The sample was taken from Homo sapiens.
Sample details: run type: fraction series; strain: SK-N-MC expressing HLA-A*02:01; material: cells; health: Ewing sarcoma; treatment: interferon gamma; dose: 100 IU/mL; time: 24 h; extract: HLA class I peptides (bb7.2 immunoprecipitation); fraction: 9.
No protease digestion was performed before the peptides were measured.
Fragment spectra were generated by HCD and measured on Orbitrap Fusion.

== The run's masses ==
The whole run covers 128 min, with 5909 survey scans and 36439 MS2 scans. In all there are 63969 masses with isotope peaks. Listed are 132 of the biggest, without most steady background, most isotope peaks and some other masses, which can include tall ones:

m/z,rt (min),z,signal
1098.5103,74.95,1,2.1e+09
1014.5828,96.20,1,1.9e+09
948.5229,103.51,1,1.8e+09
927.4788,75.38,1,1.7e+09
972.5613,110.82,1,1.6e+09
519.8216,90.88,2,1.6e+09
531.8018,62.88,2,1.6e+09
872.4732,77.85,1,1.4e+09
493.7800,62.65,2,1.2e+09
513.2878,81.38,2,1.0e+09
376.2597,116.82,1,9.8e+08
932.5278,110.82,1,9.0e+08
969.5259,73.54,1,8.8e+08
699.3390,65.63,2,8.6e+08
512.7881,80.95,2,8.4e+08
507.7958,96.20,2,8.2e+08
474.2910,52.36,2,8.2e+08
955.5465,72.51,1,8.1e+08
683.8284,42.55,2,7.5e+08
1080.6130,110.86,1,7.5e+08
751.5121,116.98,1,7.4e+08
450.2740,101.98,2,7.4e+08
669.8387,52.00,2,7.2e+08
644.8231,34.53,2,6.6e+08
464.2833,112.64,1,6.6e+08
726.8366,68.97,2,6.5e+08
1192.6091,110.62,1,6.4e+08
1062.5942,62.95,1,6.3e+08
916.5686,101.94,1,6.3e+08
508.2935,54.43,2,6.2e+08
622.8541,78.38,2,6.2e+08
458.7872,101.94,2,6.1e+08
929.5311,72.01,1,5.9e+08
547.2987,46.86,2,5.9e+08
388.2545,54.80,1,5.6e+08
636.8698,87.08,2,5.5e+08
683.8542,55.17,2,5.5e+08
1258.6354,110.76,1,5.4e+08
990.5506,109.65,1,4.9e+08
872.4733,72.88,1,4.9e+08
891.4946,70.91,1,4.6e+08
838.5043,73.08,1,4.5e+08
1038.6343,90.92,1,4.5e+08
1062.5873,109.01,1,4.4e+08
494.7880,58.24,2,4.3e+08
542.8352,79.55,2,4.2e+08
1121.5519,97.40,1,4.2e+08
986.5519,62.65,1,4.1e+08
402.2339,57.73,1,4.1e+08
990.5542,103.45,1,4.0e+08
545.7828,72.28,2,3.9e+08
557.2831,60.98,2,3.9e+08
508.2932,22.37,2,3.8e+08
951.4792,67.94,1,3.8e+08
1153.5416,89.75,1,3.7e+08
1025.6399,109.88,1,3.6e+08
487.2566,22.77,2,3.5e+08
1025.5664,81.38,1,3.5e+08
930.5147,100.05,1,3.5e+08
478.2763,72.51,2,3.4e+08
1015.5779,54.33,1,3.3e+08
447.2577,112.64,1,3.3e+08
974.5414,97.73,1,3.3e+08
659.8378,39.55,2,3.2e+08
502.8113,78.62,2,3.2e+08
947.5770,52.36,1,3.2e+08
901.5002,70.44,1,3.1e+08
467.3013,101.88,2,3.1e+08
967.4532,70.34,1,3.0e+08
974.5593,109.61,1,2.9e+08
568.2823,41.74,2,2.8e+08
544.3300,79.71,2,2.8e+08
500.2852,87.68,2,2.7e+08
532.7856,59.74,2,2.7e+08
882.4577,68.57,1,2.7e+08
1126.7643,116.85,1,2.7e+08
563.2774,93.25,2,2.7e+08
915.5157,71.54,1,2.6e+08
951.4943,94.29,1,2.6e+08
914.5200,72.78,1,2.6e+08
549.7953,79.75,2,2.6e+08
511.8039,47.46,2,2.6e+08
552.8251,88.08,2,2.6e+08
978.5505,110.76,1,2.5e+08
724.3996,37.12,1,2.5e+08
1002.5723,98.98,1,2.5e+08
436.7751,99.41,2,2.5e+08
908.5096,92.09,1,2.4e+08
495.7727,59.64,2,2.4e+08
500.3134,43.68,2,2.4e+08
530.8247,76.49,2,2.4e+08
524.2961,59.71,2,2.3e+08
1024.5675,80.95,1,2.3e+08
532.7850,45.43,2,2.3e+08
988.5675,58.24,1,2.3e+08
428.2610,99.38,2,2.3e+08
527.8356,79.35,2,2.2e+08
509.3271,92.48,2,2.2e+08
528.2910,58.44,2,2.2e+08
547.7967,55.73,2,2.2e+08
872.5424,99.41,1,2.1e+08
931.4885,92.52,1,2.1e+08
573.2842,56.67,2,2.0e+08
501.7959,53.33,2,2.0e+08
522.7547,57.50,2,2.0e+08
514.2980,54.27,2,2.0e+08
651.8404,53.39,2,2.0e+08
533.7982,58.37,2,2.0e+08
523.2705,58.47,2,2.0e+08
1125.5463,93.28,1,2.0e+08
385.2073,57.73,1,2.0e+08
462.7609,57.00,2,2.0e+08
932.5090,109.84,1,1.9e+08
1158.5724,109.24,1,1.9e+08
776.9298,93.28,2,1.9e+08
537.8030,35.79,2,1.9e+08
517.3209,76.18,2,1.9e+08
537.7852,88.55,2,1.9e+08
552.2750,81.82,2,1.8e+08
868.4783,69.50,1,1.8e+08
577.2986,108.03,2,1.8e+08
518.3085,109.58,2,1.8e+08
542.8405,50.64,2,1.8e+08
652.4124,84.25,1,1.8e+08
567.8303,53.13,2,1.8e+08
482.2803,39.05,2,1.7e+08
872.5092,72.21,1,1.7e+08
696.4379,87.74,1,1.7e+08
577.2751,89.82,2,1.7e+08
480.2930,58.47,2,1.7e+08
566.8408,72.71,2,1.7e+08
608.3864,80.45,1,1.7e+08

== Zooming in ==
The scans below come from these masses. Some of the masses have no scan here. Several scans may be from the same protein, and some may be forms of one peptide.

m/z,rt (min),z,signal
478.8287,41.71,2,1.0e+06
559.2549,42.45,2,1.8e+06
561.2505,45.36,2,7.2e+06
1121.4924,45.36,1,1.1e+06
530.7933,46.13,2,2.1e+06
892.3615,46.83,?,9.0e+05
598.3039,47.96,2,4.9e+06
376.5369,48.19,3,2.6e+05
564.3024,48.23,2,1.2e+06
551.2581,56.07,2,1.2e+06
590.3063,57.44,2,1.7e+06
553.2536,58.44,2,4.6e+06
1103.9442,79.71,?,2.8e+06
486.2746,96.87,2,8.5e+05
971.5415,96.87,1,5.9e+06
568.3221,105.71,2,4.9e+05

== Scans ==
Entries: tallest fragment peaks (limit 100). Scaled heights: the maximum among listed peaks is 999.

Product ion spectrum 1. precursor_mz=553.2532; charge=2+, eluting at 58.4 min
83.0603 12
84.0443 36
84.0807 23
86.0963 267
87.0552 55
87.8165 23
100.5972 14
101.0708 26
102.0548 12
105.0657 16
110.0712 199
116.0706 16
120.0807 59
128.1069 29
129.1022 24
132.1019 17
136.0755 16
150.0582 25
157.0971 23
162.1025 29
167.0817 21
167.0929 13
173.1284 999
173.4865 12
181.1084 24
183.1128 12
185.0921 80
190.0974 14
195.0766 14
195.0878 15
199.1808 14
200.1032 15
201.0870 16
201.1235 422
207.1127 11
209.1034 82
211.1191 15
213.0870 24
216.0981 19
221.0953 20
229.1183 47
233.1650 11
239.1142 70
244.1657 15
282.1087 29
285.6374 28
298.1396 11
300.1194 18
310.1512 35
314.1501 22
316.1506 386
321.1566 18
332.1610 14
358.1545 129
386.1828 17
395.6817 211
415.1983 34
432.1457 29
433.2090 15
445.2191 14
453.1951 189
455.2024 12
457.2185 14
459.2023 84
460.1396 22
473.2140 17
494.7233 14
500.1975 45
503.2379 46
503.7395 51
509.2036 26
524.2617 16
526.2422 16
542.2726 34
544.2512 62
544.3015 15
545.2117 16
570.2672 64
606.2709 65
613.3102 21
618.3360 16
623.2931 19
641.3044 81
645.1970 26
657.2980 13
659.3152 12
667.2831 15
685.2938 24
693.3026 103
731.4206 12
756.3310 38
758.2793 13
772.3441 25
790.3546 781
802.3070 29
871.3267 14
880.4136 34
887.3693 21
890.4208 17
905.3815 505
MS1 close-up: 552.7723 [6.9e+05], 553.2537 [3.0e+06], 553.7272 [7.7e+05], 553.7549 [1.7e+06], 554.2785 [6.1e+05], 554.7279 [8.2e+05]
What it could be: {"SLDPSFTHAM": "confident"}
Protein: KH domain-containing, RNA-binding, signal transduction-associated protein 1 (KHDRBS1, Q07666)
Peaks accounted for:
150.06: y1
221.10: y2
358.15: y3
459.20: y4
606.27: y5
693.30: y6
790.35: y7
395.68: y7 2+
905.38: y8
453.20: y8 2+
201.12: b2
316.15: b3
772.34: y7-H2O
887.37: y8-H2O
183.11: b2-H2O
298.14: b3-H2O
173.13: a2
544.25: parent-H2O 2+
157.10: int(PS-CO)
167.08: int(PS-H2O)
181.11: int(HA-CO)
185.09: int(PS)
209.10: int(HA)
211.12: int(TH-CO)
213.09: int(DP)
229.12: int(LD)
239.11: int(TH)
282.11: int(DPS-H2O)
300.12: int(DPS)
310.15: int(THA)
314.15: int(PSF-H2O)
332.16: int(PSF)
386.18: int(FTH)
433.21: int(PSFT)
457.22: int(FTHA)
473.21: int(SFTH)
570.27: int(PSFTH)
641.30: int(PSFTHA)
86.10: imm(L/I)
110.07: imm(H)
120.08: imm(F)

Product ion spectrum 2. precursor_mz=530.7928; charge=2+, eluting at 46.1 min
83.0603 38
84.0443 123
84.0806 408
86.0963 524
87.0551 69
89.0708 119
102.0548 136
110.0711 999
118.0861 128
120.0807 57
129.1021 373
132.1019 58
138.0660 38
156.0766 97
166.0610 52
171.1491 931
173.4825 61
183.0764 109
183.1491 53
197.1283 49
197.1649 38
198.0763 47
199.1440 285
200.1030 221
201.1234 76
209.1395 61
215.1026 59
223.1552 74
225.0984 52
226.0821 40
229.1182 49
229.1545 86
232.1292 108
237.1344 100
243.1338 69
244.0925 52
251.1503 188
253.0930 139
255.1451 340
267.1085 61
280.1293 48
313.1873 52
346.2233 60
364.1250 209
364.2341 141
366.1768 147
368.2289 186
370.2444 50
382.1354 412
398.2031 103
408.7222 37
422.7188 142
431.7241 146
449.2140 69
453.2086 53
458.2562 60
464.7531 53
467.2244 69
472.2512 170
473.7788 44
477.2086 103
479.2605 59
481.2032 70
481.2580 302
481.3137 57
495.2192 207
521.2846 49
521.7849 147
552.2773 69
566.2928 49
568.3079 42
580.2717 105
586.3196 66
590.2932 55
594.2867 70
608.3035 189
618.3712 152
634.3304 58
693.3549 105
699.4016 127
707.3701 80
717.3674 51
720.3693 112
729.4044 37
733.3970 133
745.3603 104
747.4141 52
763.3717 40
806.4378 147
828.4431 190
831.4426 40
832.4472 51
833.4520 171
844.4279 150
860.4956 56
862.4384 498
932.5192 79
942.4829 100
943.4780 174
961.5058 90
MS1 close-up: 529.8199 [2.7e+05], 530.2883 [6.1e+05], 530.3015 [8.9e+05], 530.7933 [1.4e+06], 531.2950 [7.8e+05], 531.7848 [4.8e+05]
What it could be: {"VVEDHILHV": "confident"}
Protein: Exocyst complex component 6 (EXOC6, Q8TAG9)
Peaks accounted for:
118.09: y1
255.15: y2
368.23: y3
481.31: y4
618.37: y5
733.40: y6
862.44: y7
431.72: y7 2+
961.51: y8
481.26: y8 2+
199.14: b2
580.27: b5
693.35: b6
806.44: b7
472.25: b8 2+
237.13: y2-H2O
844.43: y7-H2O
422.72: y7-H2O 2+
171.15: a2
552.28: a5
521.78: parent-H2O 2+
201.12: int(VE-CO)
223.16: int(HI-CO)
225.10: int(DH-CO)
229.12: int(VE)
251.15: int(HI)
253.09: int(DH)
364.13: int(EDH-H2O)
364.23: int(HIL)
366.18: int(DHI)
382.14: int(EDH)
479.26: int(DHIL)
481.20: int(VEDH)
495.22: int(EDHI)
84.04: imm(E-H2O)
86.10: imm(L/I)
102.05: imm(E)
110.07: imm(H)

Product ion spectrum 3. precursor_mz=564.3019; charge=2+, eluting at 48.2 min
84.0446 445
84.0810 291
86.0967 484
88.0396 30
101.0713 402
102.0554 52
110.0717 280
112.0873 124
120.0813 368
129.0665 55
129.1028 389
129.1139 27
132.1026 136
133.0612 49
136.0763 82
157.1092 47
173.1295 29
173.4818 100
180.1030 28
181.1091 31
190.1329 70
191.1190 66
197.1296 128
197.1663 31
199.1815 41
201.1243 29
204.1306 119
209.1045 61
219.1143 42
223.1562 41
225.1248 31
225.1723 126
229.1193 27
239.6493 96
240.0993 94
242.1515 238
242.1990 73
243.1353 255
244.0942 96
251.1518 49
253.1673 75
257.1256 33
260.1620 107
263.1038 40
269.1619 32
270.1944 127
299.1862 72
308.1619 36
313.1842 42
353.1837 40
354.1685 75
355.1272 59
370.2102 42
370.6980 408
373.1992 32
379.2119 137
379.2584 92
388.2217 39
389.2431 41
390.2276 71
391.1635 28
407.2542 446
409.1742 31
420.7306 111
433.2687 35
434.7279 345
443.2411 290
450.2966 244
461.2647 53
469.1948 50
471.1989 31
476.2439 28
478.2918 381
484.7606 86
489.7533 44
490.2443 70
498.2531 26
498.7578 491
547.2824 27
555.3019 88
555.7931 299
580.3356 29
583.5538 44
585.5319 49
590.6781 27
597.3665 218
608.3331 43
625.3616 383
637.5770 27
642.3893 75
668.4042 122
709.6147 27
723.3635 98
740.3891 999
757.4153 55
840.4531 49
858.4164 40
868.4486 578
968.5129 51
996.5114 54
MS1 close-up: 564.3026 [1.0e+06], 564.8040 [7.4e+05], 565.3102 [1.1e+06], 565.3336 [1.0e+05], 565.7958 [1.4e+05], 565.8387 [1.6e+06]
What it could be: {"RLHAFDQQL": "confident"}
Protein: A disintegrin and metalloproteinase with thrombospondin motifs 1 (ADAMTS1, Q9UHI8)
Peaks accounted for:
132.10: y1
260.16: y2
388.22: y3
858.42: y7
270.19: b2
407.25: b3
478.29: b4
239.65: b4 2+
625.36: b5
313.18: b5 2+
740.39: b6
370.70: b6 2+
868.45: b7
434.73: b7 2+
996.51: b8
498.76: b8 2+
242.15: y2-H2O
243.14: y2-NH3
370.21: y3-H2O
253.17: b2-NH3
389.24: b3-H2O
390.23: b3-NH3
461.26: b4-NH3
608.33: b5-NH3
723.36: b6-NH3
489.75: b8-H2O 2+
490.24: b8-NH3 2+
129.11: a1
242.20: a2
379.26: a3
450.30: a4
597.37: a5
840.45: a7
968.51: a8
555.30: parent-H2O 2+
555.79: parent-NH3 2+
181.11: int(HA-CO)
191.12: int(AF-CO)
209.10: int(HA)
219.11: int(AF)
223.16: int(LH-CO)
244.09: int(DQ)
251.15: int(LH)
257.13: int(QQ)
263.10: int(FD)
391.16: int(FDQ)
471.20: int(HAFD)
84.04: imm(Q-NH3)
86.10: imm(L/I)
88.04: imm(D)
101.07: imm(Q)
110.07: imm(H)
112.09: imm(R-NH3)
120.08: imm(F)

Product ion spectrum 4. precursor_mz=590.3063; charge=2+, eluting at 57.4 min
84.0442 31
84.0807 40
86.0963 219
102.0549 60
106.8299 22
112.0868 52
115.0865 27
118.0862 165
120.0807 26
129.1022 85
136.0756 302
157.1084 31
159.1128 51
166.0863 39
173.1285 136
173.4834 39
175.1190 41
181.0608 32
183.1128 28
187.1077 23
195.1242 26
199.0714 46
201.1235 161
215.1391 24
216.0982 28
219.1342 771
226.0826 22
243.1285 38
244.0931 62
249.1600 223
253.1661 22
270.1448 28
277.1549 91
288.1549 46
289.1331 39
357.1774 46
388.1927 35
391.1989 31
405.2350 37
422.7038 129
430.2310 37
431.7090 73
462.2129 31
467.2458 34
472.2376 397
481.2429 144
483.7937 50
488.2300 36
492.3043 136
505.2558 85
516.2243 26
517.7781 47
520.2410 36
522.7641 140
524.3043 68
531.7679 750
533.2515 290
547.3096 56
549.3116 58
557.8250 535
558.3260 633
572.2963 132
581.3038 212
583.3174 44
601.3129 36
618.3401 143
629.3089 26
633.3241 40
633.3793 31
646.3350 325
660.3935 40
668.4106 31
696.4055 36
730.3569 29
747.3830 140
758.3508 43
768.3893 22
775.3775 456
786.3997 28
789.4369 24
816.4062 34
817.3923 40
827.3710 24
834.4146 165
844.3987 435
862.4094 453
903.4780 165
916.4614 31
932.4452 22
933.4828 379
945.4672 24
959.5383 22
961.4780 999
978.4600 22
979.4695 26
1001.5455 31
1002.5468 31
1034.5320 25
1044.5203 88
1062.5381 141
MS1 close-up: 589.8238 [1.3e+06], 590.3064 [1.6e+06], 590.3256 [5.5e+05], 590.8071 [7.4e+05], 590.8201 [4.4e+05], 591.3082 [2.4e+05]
What it could be: {"RMSSALESVTV": "confident"}
Protein: Cyclic AMP-dependent transcription factor ATF-3 (ATF3, P18847)
Peaks accounted for:
118.09: y1
219.13: y2
405.24: y4
462.21: b4
533.25: b5
646.34: b6
775.38: b7
388.19: b7 2+
862.41: b8
431.71: b8 2+
961.48: b9
481.24: b9 2+
531.77: b10 2+
201.12: y2-H2O
516.22: b5-NH3
629.31: b6-NH3
758.35: b7-NH3
844.40: b8-H2O
422.70: b8-H2O 2+
472.24: b9-H2O 2+
1044.52: b10-H2O
522.76: b10-H2O 2+
505.26: a5
618.34: a6
747.38: a7
834.41: a8
933.48: a9
581.30: parent-H2O 2+
159.11: int(SV-CO)
187.11: int(SV)
270.14: int(SVT-H2O)
288.15: int(SVT)
84.04: imm(E-H2O)
86.10: imm(L/I)
102.05: imm(E)
112.09: imm(R-NH3)

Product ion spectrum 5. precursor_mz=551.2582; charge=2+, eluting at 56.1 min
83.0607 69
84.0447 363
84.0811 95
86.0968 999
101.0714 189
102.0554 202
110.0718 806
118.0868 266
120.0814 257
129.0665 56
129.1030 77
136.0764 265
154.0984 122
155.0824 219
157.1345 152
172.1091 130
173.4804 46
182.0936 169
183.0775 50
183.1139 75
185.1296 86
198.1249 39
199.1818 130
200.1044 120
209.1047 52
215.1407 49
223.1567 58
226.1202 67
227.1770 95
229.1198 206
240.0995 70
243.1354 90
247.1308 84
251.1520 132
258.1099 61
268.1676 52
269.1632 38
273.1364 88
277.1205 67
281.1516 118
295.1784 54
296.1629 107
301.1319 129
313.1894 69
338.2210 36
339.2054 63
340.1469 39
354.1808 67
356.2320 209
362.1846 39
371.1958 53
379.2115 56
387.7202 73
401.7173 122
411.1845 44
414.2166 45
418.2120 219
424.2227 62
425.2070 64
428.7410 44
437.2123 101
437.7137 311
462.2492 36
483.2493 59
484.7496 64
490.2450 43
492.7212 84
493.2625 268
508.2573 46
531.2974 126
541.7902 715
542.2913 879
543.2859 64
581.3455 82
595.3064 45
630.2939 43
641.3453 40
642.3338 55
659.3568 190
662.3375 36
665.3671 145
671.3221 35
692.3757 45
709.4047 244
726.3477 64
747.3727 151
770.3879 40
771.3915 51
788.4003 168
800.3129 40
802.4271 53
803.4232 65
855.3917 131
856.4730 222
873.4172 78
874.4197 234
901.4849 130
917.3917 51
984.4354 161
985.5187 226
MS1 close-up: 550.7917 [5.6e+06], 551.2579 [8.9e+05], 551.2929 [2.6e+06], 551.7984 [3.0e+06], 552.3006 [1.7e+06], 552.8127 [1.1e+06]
What it could be: {"ALMAHAMEEV": "fairly confident"}
Protein: KH domain-containing, RNA-binding, signal transduction-associated protein 1 (KHDRBS1, Q07666)
Peaks accounted for:
118.09: y1
247.13: y2
917.39: y8
185.13: b2
595.31: b6
726.35: b7
855.39: b8
984.44: b9
492.72: b9 2+
229.12: y2-H2O
157.13: a2
340.15: int(MAH)
411.18: int(MAHA)
84.04: imm(E-H2O)
86.10: imm(L/I)
102.06: imm(E)
110.07: imm(H)
Likely interfering peptide: QALEQLHYV (2+), giving b2 200.10, y2 281.15, b3 313.19, y3 418.21, y4 531.30, y5 659.36, y6 788.40, y7 901.48

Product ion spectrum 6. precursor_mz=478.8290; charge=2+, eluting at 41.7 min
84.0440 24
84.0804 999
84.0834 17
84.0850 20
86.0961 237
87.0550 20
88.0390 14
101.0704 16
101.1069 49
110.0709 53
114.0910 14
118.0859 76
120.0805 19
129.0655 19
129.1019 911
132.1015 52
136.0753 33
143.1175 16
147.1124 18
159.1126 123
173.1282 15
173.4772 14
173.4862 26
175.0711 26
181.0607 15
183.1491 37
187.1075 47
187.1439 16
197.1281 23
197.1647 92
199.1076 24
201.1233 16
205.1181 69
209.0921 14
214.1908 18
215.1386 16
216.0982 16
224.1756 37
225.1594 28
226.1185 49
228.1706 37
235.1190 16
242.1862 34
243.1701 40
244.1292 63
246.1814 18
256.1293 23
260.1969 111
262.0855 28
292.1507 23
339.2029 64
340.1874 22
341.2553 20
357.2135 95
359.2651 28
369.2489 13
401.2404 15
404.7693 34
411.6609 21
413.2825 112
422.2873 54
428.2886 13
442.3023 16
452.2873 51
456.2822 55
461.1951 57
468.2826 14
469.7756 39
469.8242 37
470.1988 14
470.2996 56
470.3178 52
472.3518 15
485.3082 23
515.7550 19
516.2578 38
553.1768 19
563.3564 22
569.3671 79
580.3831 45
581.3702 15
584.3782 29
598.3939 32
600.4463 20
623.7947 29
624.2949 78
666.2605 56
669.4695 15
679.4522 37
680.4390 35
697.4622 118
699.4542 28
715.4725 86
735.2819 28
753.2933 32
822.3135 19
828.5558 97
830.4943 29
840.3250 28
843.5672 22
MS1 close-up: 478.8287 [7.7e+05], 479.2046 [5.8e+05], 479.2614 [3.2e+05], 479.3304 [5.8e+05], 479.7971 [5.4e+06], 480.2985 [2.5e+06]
What it could be: {"KLDKLVKL": "confident"}
Protein: Arf-GAP with coiled-coil, ANK repeat and PH domain-containing protein 2 (ACAP2, Q15057) (or a close relative)
Peaks accounted for:
132.10: y1
260.20: y2
359.27: y3
472.35: y4
600.45: y5
715.47: y6
828.56: y7
242.19: b2
357.21: b3
485.31: b4
598.39: b5
697.46: b6
413.28: b7 2+
114.09: y1-H2O
243.17: y2-NH3
341.26: y3-H2O
224.18: b2-H2O
225.16: b2-NH3
339.20: b3-H2O
340.19: b3-NH3
468.28: b4-NH3
580.38: b5-H2O
581.37: b5-NH3
679.45: b6-H2O
680.44: b6-NH3
404.77: b7-NH3 2+
101.11: a1
214.19: a2
669.47: a6
469.82: parent-H2O 2+
470.32: parent-NH3 2+
456.28: int(DKLV)
470.30: int(LDKL)
84.08: imm(K-NH3)
86.10: imm(L/I)
88.04: imm(D)

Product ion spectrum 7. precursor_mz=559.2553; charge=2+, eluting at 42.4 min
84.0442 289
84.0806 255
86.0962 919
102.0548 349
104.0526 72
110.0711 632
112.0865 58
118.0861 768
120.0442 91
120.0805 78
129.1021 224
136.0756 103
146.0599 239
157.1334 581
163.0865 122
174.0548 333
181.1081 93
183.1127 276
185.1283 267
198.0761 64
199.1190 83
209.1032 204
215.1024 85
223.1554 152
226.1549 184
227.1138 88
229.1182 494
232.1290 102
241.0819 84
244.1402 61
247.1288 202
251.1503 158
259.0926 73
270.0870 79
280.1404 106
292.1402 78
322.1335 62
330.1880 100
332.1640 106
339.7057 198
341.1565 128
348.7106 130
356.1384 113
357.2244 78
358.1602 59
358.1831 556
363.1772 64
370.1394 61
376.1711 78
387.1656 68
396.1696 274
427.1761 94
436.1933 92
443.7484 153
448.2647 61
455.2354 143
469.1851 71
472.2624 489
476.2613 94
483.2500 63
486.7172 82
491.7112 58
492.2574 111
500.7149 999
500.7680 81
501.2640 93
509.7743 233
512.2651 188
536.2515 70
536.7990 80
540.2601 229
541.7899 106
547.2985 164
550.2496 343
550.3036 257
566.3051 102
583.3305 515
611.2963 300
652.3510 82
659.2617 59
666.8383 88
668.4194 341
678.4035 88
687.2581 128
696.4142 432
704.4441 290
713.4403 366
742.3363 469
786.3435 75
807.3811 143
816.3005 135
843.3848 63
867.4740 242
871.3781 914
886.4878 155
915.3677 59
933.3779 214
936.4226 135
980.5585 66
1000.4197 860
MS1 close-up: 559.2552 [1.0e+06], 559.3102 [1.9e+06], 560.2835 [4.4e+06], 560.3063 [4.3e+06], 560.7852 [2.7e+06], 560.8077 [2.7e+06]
Compared with scan 5, the neutral mass is about 15.99 Da heavier. The peaks in common include scan 5's b2, y1 and y2. Shifted by that mass, divided by the ion's charge: scan 5's b6 to 611.30, b7 to 742.34, b8 to 871.38, b9 to 1000.42, b9 2+ to 500.71.
What it could be: {"ALM[Oxidation]AHAMEEV": "confident"}
Protein: KH domain-containing, RNA-binding, signal transduction-associated protein 1 (KHDRBS1, Q07666)
Peaks accounted for:
118.09: y1
247.13: y2
376.17: y3
358.16: y6 2+
786.34: y7
933.38: y8
185.13: b2
332.16: b3
540.26: b5
611.30: b6
742.34: b7
871.38: b8
436.19: b8 2+
1000.42: b9
500.71: b9 2+
229.12: y2-H2O
915.37: y8-H2O
476.26: b5-CH4SO
547.30: b6-CH4SO
807.38: b8-CH4SO
936.42: b9-CH4SO
491.71: b9-H2O 2+
157.13: a2
512.27: a5
843.38: a8
550.25: parent-H2O 2+
181.11: int(AH-CO)
209.10: int(AH)
241.08: int(EE-H2O)
259.09: int(EE)
280.14: int(AHA)
356.14: int(M[Oxidation]AH)
427.18: int(M[Oxidation]AHA)
469.19: int(HAME)
84.04: imm(E-H2O)
86.10: imm(L/I)
102.05: imm(E)
104.05: imm(M)
110.07: imm(H)

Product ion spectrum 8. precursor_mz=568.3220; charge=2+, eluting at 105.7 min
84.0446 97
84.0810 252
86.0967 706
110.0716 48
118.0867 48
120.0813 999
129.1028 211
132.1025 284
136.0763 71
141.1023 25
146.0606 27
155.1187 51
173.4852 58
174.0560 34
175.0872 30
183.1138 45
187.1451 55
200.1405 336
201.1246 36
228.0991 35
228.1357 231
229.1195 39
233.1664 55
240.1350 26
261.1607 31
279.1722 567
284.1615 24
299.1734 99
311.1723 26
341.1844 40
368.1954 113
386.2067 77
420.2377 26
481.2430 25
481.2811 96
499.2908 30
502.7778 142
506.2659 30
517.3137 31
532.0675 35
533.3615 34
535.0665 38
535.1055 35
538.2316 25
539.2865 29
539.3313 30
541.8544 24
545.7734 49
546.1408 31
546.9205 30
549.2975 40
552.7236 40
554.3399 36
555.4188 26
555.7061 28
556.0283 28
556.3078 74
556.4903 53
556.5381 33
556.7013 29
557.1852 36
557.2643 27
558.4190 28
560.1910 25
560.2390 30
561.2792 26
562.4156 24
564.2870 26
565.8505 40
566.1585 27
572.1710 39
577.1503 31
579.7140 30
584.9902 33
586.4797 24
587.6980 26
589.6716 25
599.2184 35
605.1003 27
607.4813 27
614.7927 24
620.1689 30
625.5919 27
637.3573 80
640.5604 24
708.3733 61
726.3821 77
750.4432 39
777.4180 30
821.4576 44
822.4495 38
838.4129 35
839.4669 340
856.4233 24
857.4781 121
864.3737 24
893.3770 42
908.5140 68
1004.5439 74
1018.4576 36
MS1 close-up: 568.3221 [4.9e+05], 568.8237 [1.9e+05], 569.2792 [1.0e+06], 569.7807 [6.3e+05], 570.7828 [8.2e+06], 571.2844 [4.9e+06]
What it could be: {"NIASIGSTIFL": "confident"}
Protein: Vesicle transport protein SFT2B (SFT2D2, O95562)
Peaks accounted for:
132.10: y1
279.17: y2
637.36: y6
750.44: y7
908.51: y9
228.14: b2
299.17: b3
386.21: b4
499.29: b5
556.31: b6
857.48: b9
1004.54: b10
261.16: y2-H2O
368.20: b4-H2O
481.28: b5-H2O
539.29: b6-NH3
726.38: b8-H2O
839.47: b9-H2O
200.14: a2
183.11: int(SI-H2O)
201.12: int(SI)
86.10: imm(L/I)
120.08: imm(F)

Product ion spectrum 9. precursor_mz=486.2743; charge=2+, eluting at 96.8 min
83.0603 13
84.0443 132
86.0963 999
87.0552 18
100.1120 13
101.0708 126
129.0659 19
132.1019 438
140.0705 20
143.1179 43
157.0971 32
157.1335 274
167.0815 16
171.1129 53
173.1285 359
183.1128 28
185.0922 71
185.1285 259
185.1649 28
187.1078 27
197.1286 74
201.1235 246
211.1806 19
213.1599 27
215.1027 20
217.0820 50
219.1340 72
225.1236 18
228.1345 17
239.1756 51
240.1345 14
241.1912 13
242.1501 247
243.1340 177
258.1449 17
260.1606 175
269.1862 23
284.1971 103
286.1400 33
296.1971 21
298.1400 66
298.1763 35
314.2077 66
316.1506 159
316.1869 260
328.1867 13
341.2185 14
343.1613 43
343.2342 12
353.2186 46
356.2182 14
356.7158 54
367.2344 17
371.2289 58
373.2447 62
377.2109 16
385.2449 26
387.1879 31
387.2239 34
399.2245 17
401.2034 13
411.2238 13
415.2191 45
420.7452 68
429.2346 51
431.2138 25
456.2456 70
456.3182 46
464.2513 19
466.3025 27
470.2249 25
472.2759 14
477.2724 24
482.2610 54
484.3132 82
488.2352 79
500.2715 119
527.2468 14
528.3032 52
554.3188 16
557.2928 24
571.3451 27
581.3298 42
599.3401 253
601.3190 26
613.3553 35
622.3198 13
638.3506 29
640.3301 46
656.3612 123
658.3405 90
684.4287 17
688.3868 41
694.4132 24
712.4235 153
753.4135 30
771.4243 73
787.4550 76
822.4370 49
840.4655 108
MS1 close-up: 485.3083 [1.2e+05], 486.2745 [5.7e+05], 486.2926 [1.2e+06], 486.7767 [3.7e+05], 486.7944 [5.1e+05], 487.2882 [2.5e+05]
What it could be: {"SLLGLGDPSL": "confident"}
Protein: Zinc finger protein 629 (ZNF629, Q9UEG4)
Peaks accounted for:
132.10: y1
219.13: y2
316.19: y3
431.21: y4
488.24: y5
601.32: y6
658.34: y7
771.42: y8
201.12: b2
314.21: b3
371.23: b4
484.31: b5
656.36: b7
753.41: b8
298.18: y3-H2O
470.22: y5-H2O
640.33: y7-H2O
183.11: b2-H2O
296.20: b3-H2O
353.22: b4-H2O
466.30: b5-H2O
638.35: b7-H2O
822.44: b9-H2O
173.13: a2
343.23: a4
456.32: a5
477.27: parent-H2O 2+
143.12: int(LG-CO)
157.10: int(PS-CO)
167.08: int(PS-H2O)
171.11: int(LG)
185.09: int(PS)
228.13: int(GLG)
284.20: int(LLG)
286.14: int(LGD)
341.22: int(LGLG)
343.16: int(GLGD)
86.10: imm(L/I)

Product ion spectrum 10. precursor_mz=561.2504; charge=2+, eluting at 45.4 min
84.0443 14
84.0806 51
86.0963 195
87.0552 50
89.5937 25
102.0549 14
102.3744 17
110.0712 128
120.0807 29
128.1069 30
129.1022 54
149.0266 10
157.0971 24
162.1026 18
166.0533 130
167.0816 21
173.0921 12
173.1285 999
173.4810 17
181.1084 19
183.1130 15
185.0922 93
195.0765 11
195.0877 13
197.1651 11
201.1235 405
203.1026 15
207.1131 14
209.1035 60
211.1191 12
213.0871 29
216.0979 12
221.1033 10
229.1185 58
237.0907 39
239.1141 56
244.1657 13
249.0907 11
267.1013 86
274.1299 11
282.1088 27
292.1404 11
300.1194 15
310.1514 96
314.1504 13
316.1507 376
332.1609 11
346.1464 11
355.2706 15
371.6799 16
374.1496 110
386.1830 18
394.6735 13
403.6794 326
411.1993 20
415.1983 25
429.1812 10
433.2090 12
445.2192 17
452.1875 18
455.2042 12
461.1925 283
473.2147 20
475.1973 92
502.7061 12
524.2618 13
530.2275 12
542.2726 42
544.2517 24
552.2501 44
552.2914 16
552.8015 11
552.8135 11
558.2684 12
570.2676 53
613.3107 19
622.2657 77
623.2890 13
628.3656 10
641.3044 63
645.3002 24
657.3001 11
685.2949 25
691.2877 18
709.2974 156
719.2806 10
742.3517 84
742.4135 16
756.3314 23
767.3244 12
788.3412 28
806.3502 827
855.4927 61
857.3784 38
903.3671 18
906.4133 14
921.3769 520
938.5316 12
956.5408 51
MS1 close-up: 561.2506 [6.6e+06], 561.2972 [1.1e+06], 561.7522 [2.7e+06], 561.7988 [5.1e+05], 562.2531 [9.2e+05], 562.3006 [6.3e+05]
Against scan 1, this peptide measures about 15.99 Da heavier. Shared peaks include scan 1's b2 and b3. Shifted by that mass: that scan's y1 to 166.05, y2 to 237.09, y3 to 374.15, y4 to 475.20, y5 to 622.27.
What it could be: {"SLDPSFTHAM[Oxidation]": "confident"}
Protein: KH domain-containing, RNA-binding, signal transduction-associated protein 1 (KHDRBS1, Q07666)
Peaks accounted for:
166.05: y1
237.09: y2
374.15: y3
475.20: y4
622.27: y5
709.30: y6
806.35: y7
403.68: y7 2+
921.38: y8
461.19: y8 2+
201.12: b2
316.15: b3
102.05: y1-CH4SO
173.09: y2-CH4SO
310.15: y3-CH4SO
411.20: y4-CH4SO
558.27: y5-CH4SO
645.30: y6-CH4SO
691.29: y6-H2O
346.15: y6-H2O 2+
742.35: y7-CH4SO
788.34: y7-H2O
371.68: y7-CH4SO 2+
394.67: y7-H2O 2+
857.38: y8-CH4SO
903.37: y8-H2O
452.19: y8-H2O 2+
183.11: b2-H2O
173.13: a2
552.25: parent-H2O 2+
157.10: int(PS-CO)
167.08: int(PS-H2O)
181.11: int(HA-CO)
185.09: int(PS)
209.10: int(HA)
211.12: int(TH-CO)
213.09: int(DP)
221.10: int(TH-H2O)
229.12: int(LD)
239.11: int(TH)
282.11: int(DPS-H2O)
300.12: int(DPS)
314.15: int(PSF-H2O)
332.16: int(PSF)
386.18: int(FTH)
433.21: int(PSFT)
473.21: int(SFTH)
570.27: int(PSFTH)
641.30: int(PSFTHA)
86.10: imm(L/I)
110.07: imm(H)
120.08: imm(F)
Likely interfering peptide: KLIDGTNITM[Oxidation] (2+), giving y2 267.10, b3 355.27, b6 628.37, b7 742.41, y7 767.32, b8 855.49, b9 956.54

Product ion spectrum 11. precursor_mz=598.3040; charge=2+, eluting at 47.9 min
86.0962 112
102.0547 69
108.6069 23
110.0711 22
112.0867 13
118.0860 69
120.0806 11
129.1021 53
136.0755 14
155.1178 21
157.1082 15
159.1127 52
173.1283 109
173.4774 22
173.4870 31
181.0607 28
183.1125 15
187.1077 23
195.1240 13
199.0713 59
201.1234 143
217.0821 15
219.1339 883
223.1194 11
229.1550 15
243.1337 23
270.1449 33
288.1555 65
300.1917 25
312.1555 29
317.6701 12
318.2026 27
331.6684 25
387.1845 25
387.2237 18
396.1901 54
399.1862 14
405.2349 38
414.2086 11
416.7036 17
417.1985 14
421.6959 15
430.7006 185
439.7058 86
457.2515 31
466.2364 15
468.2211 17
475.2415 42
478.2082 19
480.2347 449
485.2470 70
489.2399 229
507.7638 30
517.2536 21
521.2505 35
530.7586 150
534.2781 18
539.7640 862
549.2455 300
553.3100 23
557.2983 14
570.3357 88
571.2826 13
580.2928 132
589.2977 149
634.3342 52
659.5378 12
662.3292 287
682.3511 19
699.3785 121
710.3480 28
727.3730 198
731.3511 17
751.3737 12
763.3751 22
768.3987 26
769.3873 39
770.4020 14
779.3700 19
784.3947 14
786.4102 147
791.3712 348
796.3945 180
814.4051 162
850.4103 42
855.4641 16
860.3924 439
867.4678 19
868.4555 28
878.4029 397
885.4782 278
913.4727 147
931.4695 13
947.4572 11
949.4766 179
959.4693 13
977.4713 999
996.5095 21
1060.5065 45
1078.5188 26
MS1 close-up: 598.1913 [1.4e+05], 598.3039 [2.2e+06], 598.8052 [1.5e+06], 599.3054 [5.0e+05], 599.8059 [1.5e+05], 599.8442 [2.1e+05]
Relative to scan 4, the neutral mass is about 16.00 Da heavier. Recurring here: scan 4's y1, y2 and y4. Moved by the same mass, divided by the ion's charge: that scan's b4 to 478.21, b5 to 549.25, b6 to 662.33, b7 to 791.37, b7 2+ to 396.19.
What it could be: {"RM[Oxidation]SSALESVTV": "confident"}
Protein: Cyclic AMP-dependent transcription factor ATF-3 (ATF3, P18847)
Peaks accounted for:
118.09: y1
219.13: y2
318.20: y3
405.23: y4
534.28: y5
478.21: b4
549.25: b5
662.33: b6
331.67: b6 2+
791.37: b7
396.19: b7 2+
878.40: b8
439.71: b8 2+
977.47: b9
489.24: b9 2+
1078.52: b10
539.76: b10 2+
201.12: y2-H2O
300.19: y3-H2O
387.22: y4-H2O
414.21: b4-CH4SO
485.25: b5-CH4SO
727.37: b7-CH4SO
387.18: b7-H2O 2+
814.41: b8-CH4SO
860.39: b8-H2O
430.70: b8-H2O 2+
913.47: b9-CH4SO
959.47: b9-H2O
480.23: b9-H2O 2+
1060.51: b10-H2O
530.76: b10-H2O 2+
521.25: a5
634.33: a6
763.38: a7
850.41: a8
949.48: a9
589.30: parent-H2O 2+
159.11: int(SV-CO)
187.11: int(SV)
199.07: int(ES-H2O)
217.08: int(ES)
243.13: int(LE)
270.14: int(SVT-H2O)
288.16: int(SVT)
417.20: int(ESVT)
86.10: imm(L/I)
102.05: imm(E)
112.09: imm(R-NH3)

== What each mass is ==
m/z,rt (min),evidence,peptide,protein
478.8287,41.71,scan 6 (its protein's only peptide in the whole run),KLDKLVKL,ACAP2 (or a close relative) (rests on one peptide)
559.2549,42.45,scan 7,ALM[Oxidation]AHAMEEV,KHDRBS1
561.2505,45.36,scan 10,SLDPSFTHAM[Oxidation],KHDRBS1
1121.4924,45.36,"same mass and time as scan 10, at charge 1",SLDPSFTHAM[Oxidation],KHDRBS1
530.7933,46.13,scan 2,VVEDHILHV,EXOC6
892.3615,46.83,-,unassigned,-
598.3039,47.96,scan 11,RM[Oxidation]SSALESVTV,ATF3
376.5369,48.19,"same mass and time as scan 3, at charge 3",RLHAFDQQL,ADAMTS1
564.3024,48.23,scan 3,RLHAFDQQL,ADAMTS1
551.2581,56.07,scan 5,ALMAHAMEEV,KHDRBS1
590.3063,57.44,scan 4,RMSSALESVTV,ATF3
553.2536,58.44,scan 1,SLDPSFTHAM,KHDRBS1
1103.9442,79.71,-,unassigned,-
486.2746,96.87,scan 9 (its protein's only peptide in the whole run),SLLGLGDPSL,ZNF629 (rests on one peptide)
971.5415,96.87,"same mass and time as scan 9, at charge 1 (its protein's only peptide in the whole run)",SLLGLGDPSL,ZNF629 (rests on one peptide)
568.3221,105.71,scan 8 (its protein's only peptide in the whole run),NIASIGSTIFL,SFT2D2 (rests on one peptide)

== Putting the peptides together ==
- Scans 1, 5, 7 and 10: 2 peptides of KH domain-containing, RNA-binding, signal transduction-associated protein 1 (KHDRBS1, Q07666). These scans cover residues 113-122 and 242-251 of its 443 residues.